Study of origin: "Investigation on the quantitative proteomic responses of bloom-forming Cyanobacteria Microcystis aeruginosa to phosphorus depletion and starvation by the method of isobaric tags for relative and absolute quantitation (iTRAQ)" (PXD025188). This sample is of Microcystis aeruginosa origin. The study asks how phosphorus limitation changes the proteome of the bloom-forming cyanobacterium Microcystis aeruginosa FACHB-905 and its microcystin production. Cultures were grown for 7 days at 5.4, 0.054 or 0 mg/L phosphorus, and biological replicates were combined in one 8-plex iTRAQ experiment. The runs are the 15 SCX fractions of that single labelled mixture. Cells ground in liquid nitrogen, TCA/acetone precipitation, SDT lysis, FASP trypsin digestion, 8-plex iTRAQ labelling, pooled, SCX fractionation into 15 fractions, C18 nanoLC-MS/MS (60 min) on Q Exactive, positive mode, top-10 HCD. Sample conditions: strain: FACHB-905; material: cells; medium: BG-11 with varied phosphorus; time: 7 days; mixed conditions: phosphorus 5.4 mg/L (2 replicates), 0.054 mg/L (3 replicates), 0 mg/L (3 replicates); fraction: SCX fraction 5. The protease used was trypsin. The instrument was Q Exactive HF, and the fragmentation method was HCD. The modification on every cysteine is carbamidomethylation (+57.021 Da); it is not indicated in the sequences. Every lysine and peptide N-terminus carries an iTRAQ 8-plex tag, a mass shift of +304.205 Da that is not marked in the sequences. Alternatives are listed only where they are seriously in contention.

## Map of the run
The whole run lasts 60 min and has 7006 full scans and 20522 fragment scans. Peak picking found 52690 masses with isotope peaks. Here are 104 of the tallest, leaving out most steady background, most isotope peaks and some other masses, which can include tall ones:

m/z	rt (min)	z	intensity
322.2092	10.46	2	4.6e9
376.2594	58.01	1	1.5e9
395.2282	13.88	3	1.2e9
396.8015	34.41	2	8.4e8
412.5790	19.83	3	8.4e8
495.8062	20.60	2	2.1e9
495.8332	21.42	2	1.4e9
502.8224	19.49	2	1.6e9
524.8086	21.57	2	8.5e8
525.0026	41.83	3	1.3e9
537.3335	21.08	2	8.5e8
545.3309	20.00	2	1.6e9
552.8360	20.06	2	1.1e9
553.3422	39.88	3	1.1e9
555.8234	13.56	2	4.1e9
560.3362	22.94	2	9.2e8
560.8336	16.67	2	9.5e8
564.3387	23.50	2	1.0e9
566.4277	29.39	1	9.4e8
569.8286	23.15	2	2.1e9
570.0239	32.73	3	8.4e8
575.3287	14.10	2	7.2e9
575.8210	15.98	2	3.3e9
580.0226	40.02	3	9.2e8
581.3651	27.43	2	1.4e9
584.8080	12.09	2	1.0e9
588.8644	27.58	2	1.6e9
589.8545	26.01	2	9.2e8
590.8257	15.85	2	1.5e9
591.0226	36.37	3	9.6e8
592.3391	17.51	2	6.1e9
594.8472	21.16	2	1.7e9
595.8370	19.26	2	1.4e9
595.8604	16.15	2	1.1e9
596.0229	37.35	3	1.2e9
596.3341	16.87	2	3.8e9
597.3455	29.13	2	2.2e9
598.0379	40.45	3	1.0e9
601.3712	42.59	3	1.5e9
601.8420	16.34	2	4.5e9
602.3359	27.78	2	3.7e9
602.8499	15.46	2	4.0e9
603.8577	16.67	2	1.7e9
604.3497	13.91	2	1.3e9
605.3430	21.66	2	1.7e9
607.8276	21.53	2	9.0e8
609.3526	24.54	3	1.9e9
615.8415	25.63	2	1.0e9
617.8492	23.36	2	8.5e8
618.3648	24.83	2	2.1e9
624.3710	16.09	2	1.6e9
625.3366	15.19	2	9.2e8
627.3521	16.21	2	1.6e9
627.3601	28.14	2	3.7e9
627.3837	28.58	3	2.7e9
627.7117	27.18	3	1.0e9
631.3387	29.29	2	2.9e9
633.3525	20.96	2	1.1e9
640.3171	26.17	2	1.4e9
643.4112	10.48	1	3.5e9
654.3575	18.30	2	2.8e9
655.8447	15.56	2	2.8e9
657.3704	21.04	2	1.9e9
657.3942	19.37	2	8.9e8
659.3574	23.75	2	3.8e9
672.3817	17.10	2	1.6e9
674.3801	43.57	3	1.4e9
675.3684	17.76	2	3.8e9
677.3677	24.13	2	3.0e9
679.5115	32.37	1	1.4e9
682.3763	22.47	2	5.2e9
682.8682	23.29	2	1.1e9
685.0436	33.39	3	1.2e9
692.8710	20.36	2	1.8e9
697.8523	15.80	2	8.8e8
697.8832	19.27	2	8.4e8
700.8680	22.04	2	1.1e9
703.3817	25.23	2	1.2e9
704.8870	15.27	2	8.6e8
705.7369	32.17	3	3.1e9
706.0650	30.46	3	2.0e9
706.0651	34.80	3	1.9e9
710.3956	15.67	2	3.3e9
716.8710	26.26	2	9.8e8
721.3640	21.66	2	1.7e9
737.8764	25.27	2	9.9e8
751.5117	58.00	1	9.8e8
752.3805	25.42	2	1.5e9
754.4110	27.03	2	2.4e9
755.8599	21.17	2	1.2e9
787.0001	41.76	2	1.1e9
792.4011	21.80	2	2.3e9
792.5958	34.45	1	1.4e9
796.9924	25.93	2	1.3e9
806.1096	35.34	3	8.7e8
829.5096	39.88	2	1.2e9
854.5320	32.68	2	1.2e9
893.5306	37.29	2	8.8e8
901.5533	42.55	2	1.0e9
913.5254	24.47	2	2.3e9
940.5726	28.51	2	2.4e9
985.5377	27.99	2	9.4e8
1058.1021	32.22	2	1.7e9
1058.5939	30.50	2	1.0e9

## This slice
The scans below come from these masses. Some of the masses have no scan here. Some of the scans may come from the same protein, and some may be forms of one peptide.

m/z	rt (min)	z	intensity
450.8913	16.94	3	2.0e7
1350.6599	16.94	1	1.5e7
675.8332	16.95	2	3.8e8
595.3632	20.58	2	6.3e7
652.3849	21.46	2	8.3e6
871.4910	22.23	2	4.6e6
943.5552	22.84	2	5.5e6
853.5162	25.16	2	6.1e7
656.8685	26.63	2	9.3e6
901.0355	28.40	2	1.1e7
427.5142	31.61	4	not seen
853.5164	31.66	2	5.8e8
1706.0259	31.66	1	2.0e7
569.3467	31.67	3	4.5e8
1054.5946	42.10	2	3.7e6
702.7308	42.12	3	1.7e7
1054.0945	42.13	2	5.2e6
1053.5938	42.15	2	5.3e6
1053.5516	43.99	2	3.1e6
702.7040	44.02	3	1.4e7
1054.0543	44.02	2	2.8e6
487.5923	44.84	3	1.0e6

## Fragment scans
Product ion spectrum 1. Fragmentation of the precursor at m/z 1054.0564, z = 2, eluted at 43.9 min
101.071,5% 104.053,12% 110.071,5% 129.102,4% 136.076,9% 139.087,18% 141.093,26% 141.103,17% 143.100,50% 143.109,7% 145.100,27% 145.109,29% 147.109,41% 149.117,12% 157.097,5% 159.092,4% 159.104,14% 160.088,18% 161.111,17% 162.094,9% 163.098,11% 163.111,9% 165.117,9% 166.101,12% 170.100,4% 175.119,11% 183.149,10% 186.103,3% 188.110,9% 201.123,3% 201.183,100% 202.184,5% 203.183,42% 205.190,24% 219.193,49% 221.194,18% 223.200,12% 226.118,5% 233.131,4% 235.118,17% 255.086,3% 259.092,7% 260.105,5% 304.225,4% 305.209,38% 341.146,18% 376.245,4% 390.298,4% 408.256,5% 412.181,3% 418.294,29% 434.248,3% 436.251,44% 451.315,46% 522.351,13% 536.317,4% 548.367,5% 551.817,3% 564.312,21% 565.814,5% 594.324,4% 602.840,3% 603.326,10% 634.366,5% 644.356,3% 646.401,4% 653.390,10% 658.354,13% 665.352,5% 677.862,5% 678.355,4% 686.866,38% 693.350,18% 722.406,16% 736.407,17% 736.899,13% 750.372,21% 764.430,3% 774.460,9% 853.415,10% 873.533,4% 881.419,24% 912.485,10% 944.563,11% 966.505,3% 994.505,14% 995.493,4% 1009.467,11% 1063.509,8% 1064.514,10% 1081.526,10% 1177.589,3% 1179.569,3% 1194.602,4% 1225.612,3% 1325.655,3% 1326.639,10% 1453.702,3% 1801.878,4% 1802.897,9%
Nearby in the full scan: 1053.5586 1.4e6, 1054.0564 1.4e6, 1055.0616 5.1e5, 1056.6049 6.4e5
Interpreted peaks:
  451.315 y1+
  522.351 y2+
  653.390 y3+
  912.485 y5+
  436.251 b1+
  564.312 b2+
  693.350 b3+
  750.372 b4+
  881.419 b5+
  994.505 b6+
  1081.526 b7+
  1194.602 b8+
  1325.655 b9+
  1453.702 b10+
  764.430 y4-NH3+
  1063.509 b7-H2O+
  1064.514 b7-NH3+
  1177.589 b8-NH3+
  408.256 a1+
  536.317 a2+
  665.352 a3+
  853.415 a5+
  966.505 a6+
  101.071 imm Q
  104.053 imm M
  305.209 whole tag
Proposed peptide: MQEGMLSLMQMAK via the M+1 peak
Est. probability: 99%
From: Acetyl-coenzyme A carboxylase carboxyl transferase subunit beta (accD, B0JI13)

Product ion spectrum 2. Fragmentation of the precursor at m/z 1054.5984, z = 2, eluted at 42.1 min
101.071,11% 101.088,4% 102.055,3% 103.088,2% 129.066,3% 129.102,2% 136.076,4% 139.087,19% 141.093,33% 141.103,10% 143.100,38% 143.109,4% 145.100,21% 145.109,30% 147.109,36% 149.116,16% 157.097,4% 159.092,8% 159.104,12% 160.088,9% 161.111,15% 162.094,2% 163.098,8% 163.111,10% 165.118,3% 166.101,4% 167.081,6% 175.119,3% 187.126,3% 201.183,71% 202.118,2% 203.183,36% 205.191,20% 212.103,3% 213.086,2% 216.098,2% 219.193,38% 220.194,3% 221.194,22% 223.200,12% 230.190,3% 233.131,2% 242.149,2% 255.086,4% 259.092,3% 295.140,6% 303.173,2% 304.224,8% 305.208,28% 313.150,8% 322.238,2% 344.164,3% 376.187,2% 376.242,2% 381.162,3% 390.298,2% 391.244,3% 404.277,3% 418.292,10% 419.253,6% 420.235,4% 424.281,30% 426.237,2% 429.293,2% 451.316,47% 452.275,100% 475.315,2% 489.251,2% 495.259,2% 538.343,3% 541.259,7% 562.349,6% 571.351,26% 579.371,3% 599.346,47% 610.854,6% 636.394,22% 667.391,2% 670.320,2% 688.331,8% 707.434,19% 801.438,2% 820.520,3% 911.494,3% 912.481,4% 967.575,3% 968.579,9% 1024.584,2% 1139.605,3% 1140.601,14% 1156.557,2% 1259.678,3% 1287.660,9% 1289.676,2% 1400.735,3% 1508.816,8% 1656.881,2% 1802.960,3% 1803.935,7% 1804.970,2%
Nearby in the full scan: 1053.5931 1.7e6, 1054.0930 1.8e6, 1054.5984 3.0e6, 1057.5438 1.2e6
Interpreted peaks:
  451.316 y1+
  579.371 y2+
  636.394 y3+
  707.434 y4+
  820.520 y5+
  967.575 y6+
  452.275 b1+
  599.346 b2+
  911.494 b5+
  1024.584 b6+
  1139.605 b7+
  562.349 y2-NH3+
  424.281 a1+
  571.351 a2+
  242.149 int. IAG
  295.140 int. PSQ-H2O
  313.150 int. PSQ
  376.187 int. LDF
  541.259 int. PSQLD
  688.331 int. PSQLDF
  101.071 imm Q
  968.579 y6+ isotope
  1140.601 b7+ isotope
Proposed peptide: FFPSQLDFIAGQK via the M+2 peak
Est. probability: 75%
Also possible: FFPSQ(+0.98)LDFIAGQK via the M+1 peak, 25%
The extra dalton could be deamidation or an isotope peak.
From: Blue-copper-protein-like protein (MAE_17220, B0JW64)

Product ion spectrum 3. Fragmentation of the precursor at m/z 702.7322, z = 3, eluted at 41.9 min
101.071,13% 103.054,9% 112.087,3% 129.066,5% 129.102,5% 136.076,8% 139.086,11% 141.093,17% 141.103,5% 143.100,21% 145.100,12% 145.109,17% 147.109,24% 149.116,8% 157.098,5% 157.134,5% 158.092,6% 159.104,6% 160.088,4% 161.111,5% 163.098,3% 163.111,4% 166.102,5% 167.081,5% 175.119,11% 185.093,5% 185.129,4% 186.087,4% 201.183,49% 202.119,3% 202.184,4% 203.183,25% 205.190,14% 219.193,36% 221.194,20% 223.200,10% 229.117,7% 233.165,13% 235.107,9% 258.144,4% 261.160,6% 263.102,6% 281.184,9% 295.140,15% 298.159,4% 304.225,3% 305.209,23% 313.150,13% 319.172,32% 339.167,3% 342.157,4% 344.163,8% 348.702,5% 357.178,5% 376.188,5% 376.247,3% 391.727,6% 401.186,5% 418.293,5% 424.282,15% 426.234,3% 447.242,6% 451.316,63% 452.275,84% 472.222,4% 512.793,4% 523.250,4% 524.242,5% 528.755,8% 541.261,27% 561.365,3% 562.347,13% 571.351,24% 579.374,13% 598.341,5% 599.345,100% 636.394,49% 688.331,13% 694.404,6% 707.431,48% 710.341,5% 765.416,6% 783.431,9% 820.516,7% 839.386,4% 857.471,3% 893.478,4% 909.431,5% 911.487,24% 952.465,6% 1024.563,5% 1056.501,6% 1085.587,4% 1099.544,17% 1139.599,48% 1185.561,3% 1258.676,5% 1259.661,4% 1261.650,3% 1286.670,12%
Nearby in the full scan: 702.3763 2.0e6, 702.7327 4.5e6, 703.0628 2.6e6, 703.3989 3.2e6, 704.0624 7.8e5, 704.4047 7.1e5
Interpreted peaks:
  451.316 y1+
  579.374 y2+
  636.394 y3+
  707.431 y4+
  820.516 y5+
  452.275 b1+
  599.345 b2+
  783.431 b4+
  911.487 b5+
  1024.563 b6+
  1139.599 b7+
  1286.670 b8+
  561.365 y2-H2O+
  562.347 y2-NH3+
  765.416 b4-H2O+
  893.478 b5-H2O+
  424.282 a1+
  571.351 a2+
  1258.676 a8+
  129.066 int. AG
  157.098 int. PS-CO
  157.134 int. IA-CO
  158.092 int. GQ-CO
  167.081 int. PS-H2O
  185.093 int. PS
  185.129 int. IA
  186.087 int. GQ
  229.117 int. LD
  233.165 int. FI-CO
  235.107 int. DF-CO
  261.160 int. FI
  263.102 int. DF
  295.140 int. PSQ-H2O
  313.150 int. PSQ
  426.234 int. PSQL
  541.261 int. PSQLD
  688.331 int. PSQLDF
  101.071 imm Q
  305.209 whole tag
Proposed peptide: FFPSQLDFIAGQK
Est. probability: 99%
From: Blue-copper-protein-like protein (MAE_17220, B0JW64)

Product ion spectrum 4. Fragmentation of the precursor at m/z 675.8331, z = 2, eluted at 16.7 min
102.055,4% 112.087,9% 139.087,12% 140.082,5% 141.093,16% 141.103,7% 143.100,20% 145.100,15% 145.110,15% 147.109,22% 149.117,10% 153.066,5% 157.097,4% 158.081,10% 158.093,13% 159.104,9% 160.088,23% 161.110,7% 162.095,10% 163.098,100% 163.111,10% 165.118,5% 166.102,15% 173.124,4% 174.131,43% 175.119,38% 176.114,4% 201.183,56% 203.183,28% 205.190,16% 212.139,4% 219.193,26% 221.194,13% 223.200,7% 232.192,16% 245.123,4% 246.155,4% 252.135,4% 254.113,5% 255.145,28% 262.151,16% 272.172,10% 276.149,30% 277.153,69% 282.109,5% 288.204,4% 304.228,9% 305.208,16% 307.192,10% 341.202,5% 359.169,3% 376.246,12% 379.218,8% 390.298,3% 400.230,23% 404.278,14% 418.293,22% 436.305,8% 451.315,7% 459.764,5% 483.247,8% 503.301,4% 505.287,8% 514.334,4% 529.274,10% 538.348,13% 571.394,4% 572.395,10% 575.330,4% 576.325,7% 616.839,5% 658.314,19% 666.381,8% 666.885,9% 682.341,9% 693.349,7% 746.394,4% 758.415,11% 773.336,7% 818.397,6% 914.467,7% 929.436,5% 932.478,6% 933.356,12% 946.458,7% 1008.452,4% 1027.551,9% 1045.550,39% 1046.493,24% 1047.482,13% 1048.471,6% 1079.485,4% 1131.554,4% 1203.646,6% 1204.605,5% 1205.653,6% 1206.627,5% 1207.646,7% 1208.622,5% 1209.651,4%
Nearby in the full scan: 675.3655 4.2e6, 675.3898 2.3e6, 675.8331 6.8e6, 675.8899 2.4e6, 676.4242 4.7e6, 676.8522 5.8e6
Interpreted peaks:
  175.119 y1+
  272.172 y2+
  400.230 y4+
  529.274 y5+
  658.314 y6+
  773.336 y7+
  933.356 y8+
  418.293 b1+
  693.349 b3+
  1008.452 b6+
  1079.485 b7+
  158.093 y1-NH3+
  255.145 y2-NH3+
  390.298 a1+
  102.055 imm E
  112.087 imm R-NH3
  305.208 whole tag
Proposed peptide: LCDEEGAPR
Est. probability: 99%
From: MoaD/ThiS family protein (MAE_17050, B0JVJ3)

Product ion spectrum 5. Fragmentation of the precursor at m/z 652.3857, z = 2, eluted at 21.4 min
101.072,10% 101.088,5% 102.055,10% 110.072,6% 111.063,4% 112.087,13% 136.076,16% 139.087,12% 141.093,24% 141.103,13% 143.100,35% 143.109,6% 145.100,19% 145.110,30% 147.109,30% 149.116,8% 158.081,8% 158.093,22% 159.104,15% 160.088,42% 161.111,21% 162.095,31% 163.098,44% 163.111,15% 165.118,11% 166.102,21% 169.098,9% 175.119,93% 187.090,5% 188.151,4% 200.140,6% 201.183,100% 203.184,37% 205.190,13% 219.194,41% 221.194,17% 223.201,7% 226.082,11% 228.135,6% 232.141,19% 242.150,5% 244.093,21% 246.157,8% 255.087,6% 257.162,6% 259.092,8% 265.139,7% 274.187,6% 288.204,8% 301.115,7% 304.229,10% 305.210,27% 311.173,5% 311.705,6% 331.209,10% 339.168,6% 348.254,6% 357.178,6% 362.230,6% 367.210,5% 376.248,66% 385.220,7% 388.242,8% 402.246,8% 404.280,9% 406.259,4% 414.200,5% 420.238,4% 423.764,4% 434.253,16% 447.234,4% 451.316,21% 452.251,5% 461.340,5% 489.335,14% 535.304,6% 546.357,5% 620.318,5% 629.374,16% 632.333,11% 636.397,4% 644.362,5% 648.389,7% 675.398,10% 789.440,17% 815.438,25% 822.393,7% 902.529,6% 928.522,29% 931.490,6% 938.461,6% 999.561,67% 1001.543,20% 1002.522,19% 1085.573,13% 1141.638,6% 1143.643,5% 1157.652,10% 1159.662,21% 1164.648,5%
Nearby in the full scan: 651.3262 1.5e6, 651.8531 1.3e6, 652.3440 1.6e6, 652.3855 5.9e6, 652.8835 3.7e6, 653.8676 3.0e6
Interpreted peaks:
  175.119 y1+
  274.187 y2+
  402.246 y3+
  629.374 y5+
  815.438 y7+
  928.522 y8+
  376.248 b1+
  489.335 b2+
  546.357 b3+
  675.398 b4+
  789.440 b5+
  902.529 b6+
  158.093 y1-NH3+
  257.162 y2-NH3+
  385.220 y3-NH3+
  348.254 a1+
  461.340 a2+
  301.115 int. GEN
  339.168 int. ENI-H2O
  357.178 int. ENI
  414.200 int. LGEN
  101.072 imm Q
  102.055 imm E
  112.087 imm R-NH3
Proposed peptide: ALGENIQVR
Est. probability: 99%
From: Elongation factor Ts (tsf, B0JTL3)

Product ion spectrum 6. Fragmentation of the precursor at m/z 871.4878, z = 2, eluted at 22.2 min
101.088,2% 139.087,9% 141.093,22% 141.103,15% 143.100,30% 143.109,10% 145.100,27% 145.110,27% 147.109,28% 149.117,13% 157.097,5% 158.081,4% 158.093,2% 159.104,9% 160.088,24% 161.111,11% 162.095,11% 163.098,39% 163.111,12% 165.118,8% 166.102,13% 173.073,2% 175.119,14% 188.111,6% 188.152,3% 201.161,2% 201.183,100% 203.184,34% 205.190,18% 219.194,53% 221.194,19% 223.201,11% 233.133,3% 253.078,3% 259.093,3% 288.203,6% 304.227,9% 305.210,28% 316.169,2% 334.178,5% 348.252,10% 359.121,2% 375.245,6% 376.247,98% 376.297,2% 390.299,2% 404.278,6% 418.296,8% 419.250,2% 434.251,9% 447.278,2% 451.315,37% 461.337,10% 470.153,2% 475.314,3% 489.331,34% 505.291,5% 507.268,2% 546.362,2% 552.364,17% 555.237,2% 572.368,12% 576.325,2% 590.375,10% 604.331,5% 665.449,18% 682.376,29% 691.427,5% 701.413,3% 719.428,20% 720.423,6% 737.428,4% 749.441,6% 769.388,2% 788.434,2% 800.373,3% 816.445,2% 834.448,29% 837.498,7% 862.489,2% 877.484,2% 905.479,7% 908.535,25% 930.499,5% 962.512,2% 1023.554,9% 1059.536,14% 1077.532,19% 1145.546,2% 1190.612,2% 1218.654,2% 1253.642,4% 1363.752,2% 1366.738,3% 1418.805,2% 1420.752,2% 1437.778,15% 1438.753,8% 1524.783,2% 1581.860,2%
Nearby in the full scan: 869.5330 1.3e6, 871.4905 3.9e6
Interpreted peaks:
  451.315 y1+
  552.364 y2+
  665.449 y3+
  837.498 y5+
  419.250 y5++
  908.535 y6+
  1023.554 y7+
  1253.642 y9+
  1366.738 y10+
  376.247 b1+
  489.331 b2+
  590.375 b3+
  719.428 b4+
  834.448 b5+
  905.479 b6+
  962.512 b7+
  1077.532 b8+
  1190.612 b9+
  572.368 b3-H2O+
  701.413 b4-H2O+
  816.445 b5-H2O+
  1059.536 b8-H2O+
  348.252 a1+
  461.337 a2+
  691.427 a4+
  877.484 a6+
  862.489 precursor-H2O++
  359.121 int. N(+0.98)AGD
  305.210 whole tag
Proposed peptide: ALTEN(+0.98)AGDITK
Est. probability: 99%
From: Elongation factor Ts (tsf, B0JTL3)

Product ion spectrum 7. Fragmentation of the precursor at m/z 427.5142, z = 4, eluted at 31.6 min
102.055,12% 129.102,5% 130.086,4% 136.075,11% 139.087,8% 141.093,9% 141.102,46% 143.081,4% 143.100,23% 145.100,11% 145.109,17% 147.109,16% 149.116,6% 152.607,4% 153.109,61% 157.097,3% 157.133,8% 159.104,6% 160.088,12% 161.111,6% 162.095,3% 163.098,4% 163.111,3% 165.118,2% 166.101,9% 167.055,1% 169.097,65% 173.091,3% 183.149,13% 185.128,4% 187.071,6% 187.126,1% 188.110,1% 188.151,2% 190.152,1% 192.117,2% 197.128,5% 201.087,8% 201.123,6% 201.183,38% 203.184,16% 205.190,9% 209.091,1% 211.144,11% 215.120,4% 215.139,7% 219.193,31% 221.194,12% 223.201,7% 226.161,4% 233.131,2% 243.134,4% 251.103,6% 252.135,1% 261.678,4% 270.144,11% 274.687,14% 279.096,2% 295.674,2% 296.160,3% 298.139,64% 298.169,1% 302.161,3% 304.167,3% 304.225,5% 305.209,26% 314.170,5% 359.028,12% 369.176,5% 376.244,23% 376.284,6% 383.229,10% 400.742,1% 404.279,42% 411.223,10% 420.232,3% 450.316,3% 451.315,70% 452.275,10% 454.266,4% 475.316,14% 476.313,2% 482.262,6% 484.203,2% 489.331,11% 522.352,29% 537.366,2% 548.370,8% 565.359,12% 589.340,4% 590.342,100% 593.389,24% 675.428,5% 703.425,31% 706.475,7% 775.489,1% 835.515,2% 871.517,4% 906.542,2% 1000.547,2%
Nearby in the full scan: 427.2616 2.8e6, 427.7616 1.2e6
Interpreted peaks:
  451.315 y1+
  226.161 y1++
  522.352 y2+
  261.678 y2++
  593.389 y3+
  706.475 y4+
  835.515 y5+
  906.542 y6+
  404.279 b1+
  475.316 b2+
  590.342 b3+
  703.425 b4+
  871.517 b6+
  1000.547 b7+
  376.284 a1+
  675.428 a4+
  296.160 int. AEI-H2O
  298.139 int. PAE
  314.170 int. AEI
  411.223 int. IPAE
  482.262 int. PAEIA
  102.055 imm E
  305.209 whole tag
Proposed peptide: VADIPAEIAAK via the M+1 peak
Est. probability: 99%
From: Elongation factor Ts (tsf, B0JTL3)

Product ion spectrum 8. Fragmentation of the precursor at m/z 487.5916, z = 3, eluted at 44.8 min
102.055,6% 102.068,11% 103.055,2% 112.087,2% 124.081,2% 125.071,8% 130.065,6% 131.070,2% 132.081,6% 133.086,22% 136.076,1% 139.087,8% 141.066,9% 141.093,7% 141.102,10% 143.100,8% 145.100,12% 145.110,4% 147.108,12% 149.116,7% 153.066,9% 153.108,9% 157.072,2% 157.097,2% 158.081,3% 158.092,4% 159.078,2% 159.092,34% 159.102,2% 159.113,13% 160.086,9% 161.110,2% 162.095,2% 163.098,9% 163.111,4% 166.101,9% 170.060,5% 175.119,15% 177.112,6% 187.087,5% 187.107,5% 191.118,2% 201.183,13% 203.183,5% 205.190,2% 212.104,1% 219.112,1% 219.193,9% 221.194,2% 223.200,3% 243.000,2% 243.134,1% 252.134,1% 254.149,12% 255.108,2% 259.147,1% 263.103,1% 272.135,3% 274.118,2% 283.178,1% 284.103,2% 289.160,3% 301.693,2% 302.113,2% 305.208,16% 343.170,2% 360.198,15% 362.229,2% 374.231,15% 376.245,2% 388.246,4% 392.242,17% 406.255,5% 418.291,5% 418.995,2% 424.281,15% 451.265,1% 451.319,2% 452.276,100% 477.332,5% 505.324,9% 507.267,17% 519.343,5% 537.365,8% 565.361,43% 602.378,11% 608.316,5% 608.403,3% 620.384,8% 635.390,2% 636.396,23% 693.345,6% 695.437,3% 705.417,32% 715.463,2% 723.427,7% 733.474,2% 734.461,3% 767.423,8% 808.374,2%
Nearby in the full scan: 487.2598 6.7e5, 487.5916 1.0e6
Interpreted peaks:
  175.119 y1+
  289.160 y2+
  360.198 y3+
  507.267 y4+
  693.345 y5+
  808.374 y6+
  392.242 b1+
  505.324 b2+
  767.423 b4+
  158.092 y1-NH3+
  272.135 y2-NH3+
  343.170 y3-NH3+
  477.332 a2+
  112.087 imm R-NH3
  159.092 imm W
Proposed peptide: SLFDWFANR via the M+1 peak
Est. probability: 99%
From: Acetyl-coenzyme A carboxylase carboxyl transferase subunit beta (accD, B0JI13)

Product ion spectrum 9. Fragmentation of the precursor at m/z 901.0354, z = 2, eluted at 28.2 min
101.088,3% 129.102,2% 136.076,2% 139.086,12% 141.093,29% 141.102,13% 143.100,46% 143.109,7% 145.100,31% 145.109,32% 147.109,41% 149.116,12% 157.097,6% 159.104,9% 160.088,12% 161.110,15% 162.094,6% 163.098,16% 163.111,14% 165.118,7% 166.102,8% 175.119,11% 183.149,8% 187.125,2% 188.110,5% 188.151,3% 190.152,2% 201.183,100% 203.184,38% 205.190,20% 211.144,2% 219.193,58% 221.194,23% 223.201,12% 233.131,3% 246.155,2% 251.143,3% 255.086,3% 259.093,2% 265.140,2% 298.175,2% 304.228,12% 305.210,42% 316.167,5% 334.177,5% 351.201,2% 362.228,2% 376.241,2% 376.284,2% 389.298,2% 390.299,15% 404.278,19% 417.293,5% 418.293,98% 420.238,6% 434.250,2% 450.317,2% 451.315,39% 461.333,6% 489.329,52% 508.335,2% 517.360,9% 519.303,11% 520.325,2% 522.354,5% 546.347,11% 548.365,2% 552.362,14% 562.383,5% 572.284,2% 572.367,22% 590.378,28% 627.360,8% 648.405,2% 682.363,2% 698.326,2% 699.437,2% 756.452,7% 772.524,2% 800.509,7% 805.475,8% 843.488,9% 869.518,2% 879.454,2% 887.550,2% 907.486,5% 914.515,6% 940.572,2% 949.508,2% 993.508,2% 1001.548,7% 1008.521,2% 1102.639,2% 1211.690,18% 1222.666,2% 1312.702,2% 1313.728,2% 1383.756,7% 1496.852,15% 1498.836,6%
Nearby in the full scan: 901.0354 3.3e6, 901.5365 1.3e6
Interpreted peaks:
  451.315 y1+
  552.362 y2+
  699.437 y3+
  756.452 y4+
  843.488 y5+
  914.515 y6+
  1001.548 y7+
  1211.690 y9+
  1383.756 y11+
  418.293 b1+
  489.329 b2+
  590.378 b3+
  800.509 b5+
  887.550 b6+
  1102.639 b9+
  572.367 b3-H2O+
  869.518 b6-H2O+
  940.572 b7-H2O+
  390.299 a1+
  461.333 a2+
  562.383 a3+
  772.524 a5+
  298.175 int. PIS
  305.210 whole tag
Proposed peptide: LATPISASGFTK
Est. probability: 99%
From: Photosystem I reaction center subunit XI (psaL, B0JT88)

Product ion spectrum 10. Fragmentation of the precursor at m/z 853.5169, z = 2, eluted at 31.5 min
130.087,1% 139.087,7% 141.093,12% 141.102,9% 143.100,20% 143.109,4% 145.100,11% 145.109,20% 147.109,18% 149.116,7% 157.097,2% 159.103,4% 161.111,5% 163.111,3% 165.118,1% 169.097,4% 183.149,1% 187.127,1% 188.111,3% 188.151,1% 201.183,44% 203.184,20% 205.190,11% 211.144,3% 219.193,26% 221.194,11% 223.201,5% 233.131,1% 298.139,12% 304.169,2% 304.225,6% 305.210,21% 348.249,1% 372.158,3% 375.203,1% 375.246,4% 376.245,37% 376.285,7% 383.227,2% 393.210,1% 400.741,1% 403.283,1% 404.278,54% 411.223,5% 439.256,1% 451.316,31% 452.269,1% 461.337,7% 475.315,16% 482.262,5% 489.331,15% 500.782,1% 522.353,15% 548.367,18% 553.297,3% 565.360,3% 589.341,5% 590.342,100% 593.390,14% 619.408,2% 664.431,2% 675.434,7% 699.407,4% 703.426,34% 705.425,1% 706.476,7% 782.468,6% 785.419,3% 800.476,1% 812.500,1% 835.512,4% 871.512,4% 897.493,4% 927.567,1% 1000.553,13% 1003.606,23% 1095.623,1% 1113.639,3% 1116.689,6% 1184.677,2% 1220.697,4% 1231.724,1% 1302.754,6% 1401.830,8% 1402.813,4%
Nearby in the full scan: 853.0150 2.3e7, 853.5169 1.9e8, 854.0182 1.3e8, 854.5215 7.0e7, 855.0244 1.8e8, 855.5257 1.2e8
Interpreted peaks:
  451.316 y1+
  522.353 y2+
  593.390 y3+
  706.476 y4+
  835.512 y5+
  1003.606 y7+
  1116.689 y8+
  1231.724 y9+
  1302.754 y10+
  404.278 b1+
  475.315 b2+
  590.342 b3+
  703.426 b4+
  800.476 b5+
  871.512 b6+
  1000.553 b7+
  1113.639 b8+
  1184.677 b9+
  782.468 b5-H2O+
  1095.623 b8-H2O+
  376.285 a1+
  675.434 a4+
  141.102 int. PA-CO
  169.097 int. PA
  183.149 int. IP-CO
  211.144 int. IP
  298.139 int. PAE
  411.223 int. IPAE
  482.262 int. PAEIA
  553.297 int. PAEIAA
  305.210 whole tag
Proposed peptide: VADIPAEIAAK
Est. probability: 99%
From: Elongation factor Ts (tsf, B0JTL3)

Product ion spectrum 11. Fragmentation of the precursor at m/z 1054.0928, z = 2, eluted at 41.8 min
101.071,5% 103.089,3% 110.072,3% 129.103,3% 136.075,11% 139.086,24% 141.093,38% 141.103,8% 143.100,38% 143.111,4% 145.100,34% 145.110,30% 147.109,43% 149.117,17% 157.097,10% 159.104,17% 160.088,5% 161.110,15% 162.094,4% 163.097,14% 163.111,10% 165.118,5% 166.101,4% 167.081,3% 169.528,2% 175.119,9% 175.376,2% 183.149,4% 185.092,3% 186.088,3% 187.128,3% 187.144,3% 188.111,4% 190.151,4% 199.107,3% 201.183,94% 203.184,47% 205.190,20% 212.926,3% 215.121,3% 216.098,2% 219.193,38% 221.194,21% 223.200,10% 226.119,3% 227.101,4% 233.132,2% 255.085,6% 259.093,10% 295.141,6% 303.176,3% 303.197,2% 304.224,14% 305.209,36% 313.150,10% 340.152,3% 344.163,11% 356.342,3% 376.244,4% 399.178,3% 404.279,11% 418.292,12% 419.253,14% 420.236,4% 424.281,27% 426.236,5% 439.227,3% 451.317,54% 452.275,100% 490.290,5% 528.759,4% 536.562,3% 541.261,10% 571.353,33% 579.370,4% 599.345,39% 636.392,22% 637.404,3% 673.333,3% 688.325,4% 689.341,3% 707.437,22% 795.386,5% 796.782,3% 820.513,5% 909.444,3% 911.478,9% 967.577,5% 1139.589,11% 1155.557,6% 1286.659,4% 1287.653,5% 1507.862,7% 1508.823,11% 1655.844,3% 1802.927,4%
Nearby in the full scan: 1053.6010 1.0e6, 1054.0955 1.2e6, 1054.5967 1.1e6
Interpreted peaks:
  451.317 y1+
  579.370 y2+
  636.392 y3+
  707.437 y4+
  820.513 y5+
  967.577 y6+
  452.275 b1+
  599.345 b2+
  911.478 b5+
  1139.589 b7+
  1286.659 b8+
  1655.844 b12+
  424.281 a1+
  571.353 a2+
  313.150 int. PSQ
  688.325 int. PSQLDF
  101.071 imm Q
  305.209 whole tag
  1287.653 b8+ isotope
Proposed peptide: FFPSQLDFIAGQK via the M+1 peak
Est. probability: 99%
From: Blue-copper-protein-like protein (MAE_17220, B0JW64)

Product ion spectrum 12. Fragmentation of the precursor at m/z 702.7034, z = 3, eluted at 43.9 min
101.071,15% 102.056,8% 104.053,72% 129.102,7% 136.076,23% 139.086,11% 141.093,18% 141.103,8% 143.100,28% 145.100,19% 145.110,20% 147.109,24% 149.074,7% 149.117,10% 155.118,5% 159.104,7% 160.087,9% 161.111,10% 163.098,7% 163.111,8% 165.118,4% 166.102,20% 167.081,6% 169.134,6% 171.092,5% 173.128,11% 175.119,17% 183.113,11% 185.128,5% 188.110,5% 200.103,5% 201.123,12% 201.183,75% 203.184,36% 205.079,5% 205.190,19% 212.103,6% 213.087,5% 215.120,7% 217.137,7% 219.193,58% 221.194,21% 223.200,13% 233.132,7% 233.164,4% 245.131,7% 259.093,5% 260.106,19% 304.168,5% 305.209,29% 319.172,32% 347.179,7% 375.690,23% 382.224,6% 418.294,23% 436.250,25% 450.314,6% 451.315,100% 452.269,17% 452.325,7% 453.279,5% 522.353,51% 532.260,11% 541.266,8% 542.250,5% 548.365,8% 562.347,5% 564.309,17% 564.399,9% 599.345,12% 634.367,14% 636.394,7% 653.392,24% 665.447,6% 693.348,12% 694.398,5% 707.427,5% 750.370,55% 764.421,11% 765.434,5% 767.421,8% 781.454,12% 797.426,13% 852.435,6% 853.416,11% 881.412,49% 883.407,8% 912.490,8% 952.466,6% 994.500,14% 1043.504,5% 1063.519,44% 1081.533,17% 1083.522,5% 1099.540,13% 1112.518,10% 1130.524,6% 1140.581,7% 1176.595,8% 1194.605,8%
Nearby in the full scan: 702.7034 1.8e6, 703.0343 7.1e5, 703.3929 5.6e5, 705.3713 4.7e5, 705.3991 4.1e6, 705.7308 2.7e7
Interpreted peaks:
  451.315 y1+
  522.353 y2+
  653.392 y3+
  781.454 y4+
  912.490 y5+
  436.250 b1+
  564.309 b2+
  693.348 b3+
  750.370 b4+
  881.412 b5+
  994.500 b6+
  1081.533 b7+
  1194.605 b8+
  764.421 y4-NH3+
  1063.519 b7-H2O+
  1176.595 b8-H2O+
  853.416 a5+
  101.071 imm Q
  102.056 imm E
  104.053 imm M
  305.209 whole tag
Proposed peptide: MQEGMLSLMQMAK
Est. probability: 99%
From: Acetyl-coenzyme A carboxylase carboxyl transferase subunit beta (accD, B0JI13)

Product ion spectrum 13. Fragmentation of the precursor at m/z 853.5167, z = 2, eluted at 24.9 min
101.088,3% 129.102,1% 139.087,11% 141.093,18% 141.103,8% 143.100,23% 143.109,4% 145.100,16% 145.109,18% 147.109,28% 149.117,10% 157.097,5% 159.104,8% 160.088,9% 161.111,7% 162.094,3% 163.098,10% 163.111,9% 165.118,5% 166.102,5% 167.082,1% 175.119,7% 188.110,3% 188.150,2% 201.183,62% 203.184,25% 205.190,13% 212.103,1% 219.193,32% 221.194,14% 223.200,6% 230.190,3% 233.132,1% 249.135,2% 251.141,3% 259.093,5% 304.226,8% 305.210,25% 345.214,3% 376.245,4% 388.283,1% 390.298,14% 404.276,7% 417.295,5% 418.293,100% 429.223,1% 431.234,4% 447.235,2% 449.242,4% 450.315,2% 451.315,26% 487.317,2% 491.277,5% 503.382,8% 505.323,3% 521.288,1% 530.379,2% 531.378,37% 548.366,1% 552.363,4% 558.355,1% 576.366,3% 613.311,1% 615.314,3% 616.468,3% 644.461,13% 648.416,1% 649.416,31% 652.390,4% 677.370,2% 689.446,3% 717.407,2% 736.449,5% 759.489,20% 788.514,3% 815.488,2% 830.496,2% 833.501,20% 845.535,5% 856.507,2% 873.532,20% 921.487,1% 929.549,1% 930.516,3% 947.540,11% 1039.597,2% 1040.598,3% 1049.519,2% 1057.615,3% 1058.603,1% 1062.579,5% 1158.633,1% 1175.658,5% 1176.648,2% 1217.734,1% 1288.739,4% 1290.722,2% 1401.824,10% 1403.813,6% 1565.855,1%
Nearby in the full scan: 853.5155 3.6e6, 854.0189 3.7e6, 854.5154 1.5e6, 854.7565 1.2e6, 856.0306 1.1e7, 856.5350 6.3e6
Interpreted peaks:
  451.315 y1+
  552.363 y2+
  649.416 y3+
  736.449 y4+
  833.501 y5+
  947.540 y6+
  1062.579 y7+
  1175.658 y8+
  1288.739 y9+
  418.293 b1+
  531.378 b2+
  644.461 b3+
  759.489 b4+
  873.532 b5+
  1057.615 b7+
  815.488 y5-H2O+
  930.516 y6-NH3+
  1158.633 y8-NH3+
  856.507 b5-NH3+
  1039.597 b7-H2O+
  1040.598 b7-NH3+
  390.298 a1+
  503.382 a2+
  616.468 a3+
  845.535 a5+
  305.210 whole tag
Proposed peptide: LILDNPSPTK
Est. probability: 99%
From: Blue-copper-protein-like protein (MAE_17220, B0JW64)

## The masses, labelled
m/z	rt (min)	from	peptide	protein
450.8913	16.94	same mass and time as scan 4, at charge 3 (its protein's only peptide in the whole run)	LCDEEGAPR	MoaD/ThiS family protein (B0JVJ3) (rests on one peptide)
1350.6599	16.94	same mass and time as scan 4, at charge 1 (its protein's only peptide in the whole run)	LCDEEGAPR	MoaD/ThiS family protein (B0JVJ3) (rests on one peptide)
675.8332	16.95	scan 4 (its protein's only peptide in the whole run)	LCDEEGAPR	MoaD/ThiS family protein (B0JVJ3) (rests on one peptide)
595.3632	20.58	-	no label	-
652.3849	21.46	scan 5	ALGENIQVR	tsf
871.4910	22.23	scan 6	ALTEN(+0.98)AGDITK	tsf
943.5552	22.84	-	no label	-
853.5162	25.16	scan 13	LILDNPSPTK	Blue-copper-protein-like protein (B0JW64)
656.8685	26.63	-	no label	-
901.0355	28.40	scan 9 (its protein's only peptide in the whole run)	LATPISASGFTK	psaL (rests on one peptide)
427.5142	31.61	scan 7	VADIPAEIAAK via the M+1 peak	tsf
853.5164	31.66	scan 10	VADIPAEIAAK	tsf
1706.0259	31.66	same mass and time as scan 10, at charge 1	VADIPAEIAAK	tsf
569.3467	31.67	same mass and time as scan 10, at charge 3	VADIPAEIAAK	tsf
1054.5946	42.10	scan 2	FFPSQLDFIAGQK via the M+2 peak (uncertain)	Blue-copper-protein-like protein (B0JW64)
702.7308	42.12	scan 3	FFPSQLDFIAGQK	Blue-copper-protein-like protein (B0JW64)
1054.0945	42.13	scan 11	FFPSQLDFIAGQK via the M+1 peak	Blue-copper-protein-like protein (B0JW64)
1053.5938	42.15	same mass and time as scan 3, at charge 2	FFPSQLDFIAGQK	Blue-copper-protein-like protein (B0JW64)
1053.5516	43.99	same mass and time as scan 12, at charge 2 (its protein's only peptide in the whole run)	MQEGMLSLMQMAK	accD (rests on one peptide)
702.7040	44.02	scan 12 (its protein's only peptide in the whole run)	MQEGMLSLMQMAK	accD (rests on one peptide)
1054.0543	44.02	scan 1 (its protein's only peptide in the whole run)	MQEGMLSLMQMAK via the M+1 peak	accD (rests on one peptide)
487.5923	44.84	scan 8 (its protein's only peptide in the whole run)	SLFDWFANR via the M+1 peak	accD (rests on one peptide)

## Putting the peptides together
- Scans 1, 8 and 12: 2 peptides of Acetyl-coenzyme A carboxylase carboxyl transferase subunit beta (accD, B0JI13). These scans cover residues 2-10 and 173-185 of its 316 residues.
- Scans 2, 3, 11 and 13: 2 peptides of Blue-copper-protein-like protein (MAE_17220, B0JW64). These scans cover residues 55-67 and 70-79 of its 153 residues.
- Scans 5, 6, 7 and 10: 3 peptides of Elongation factor Ts (tsf, B0JTL3). These scans cover residues 26-36, 113-123 and 182-190 of its 251 residues.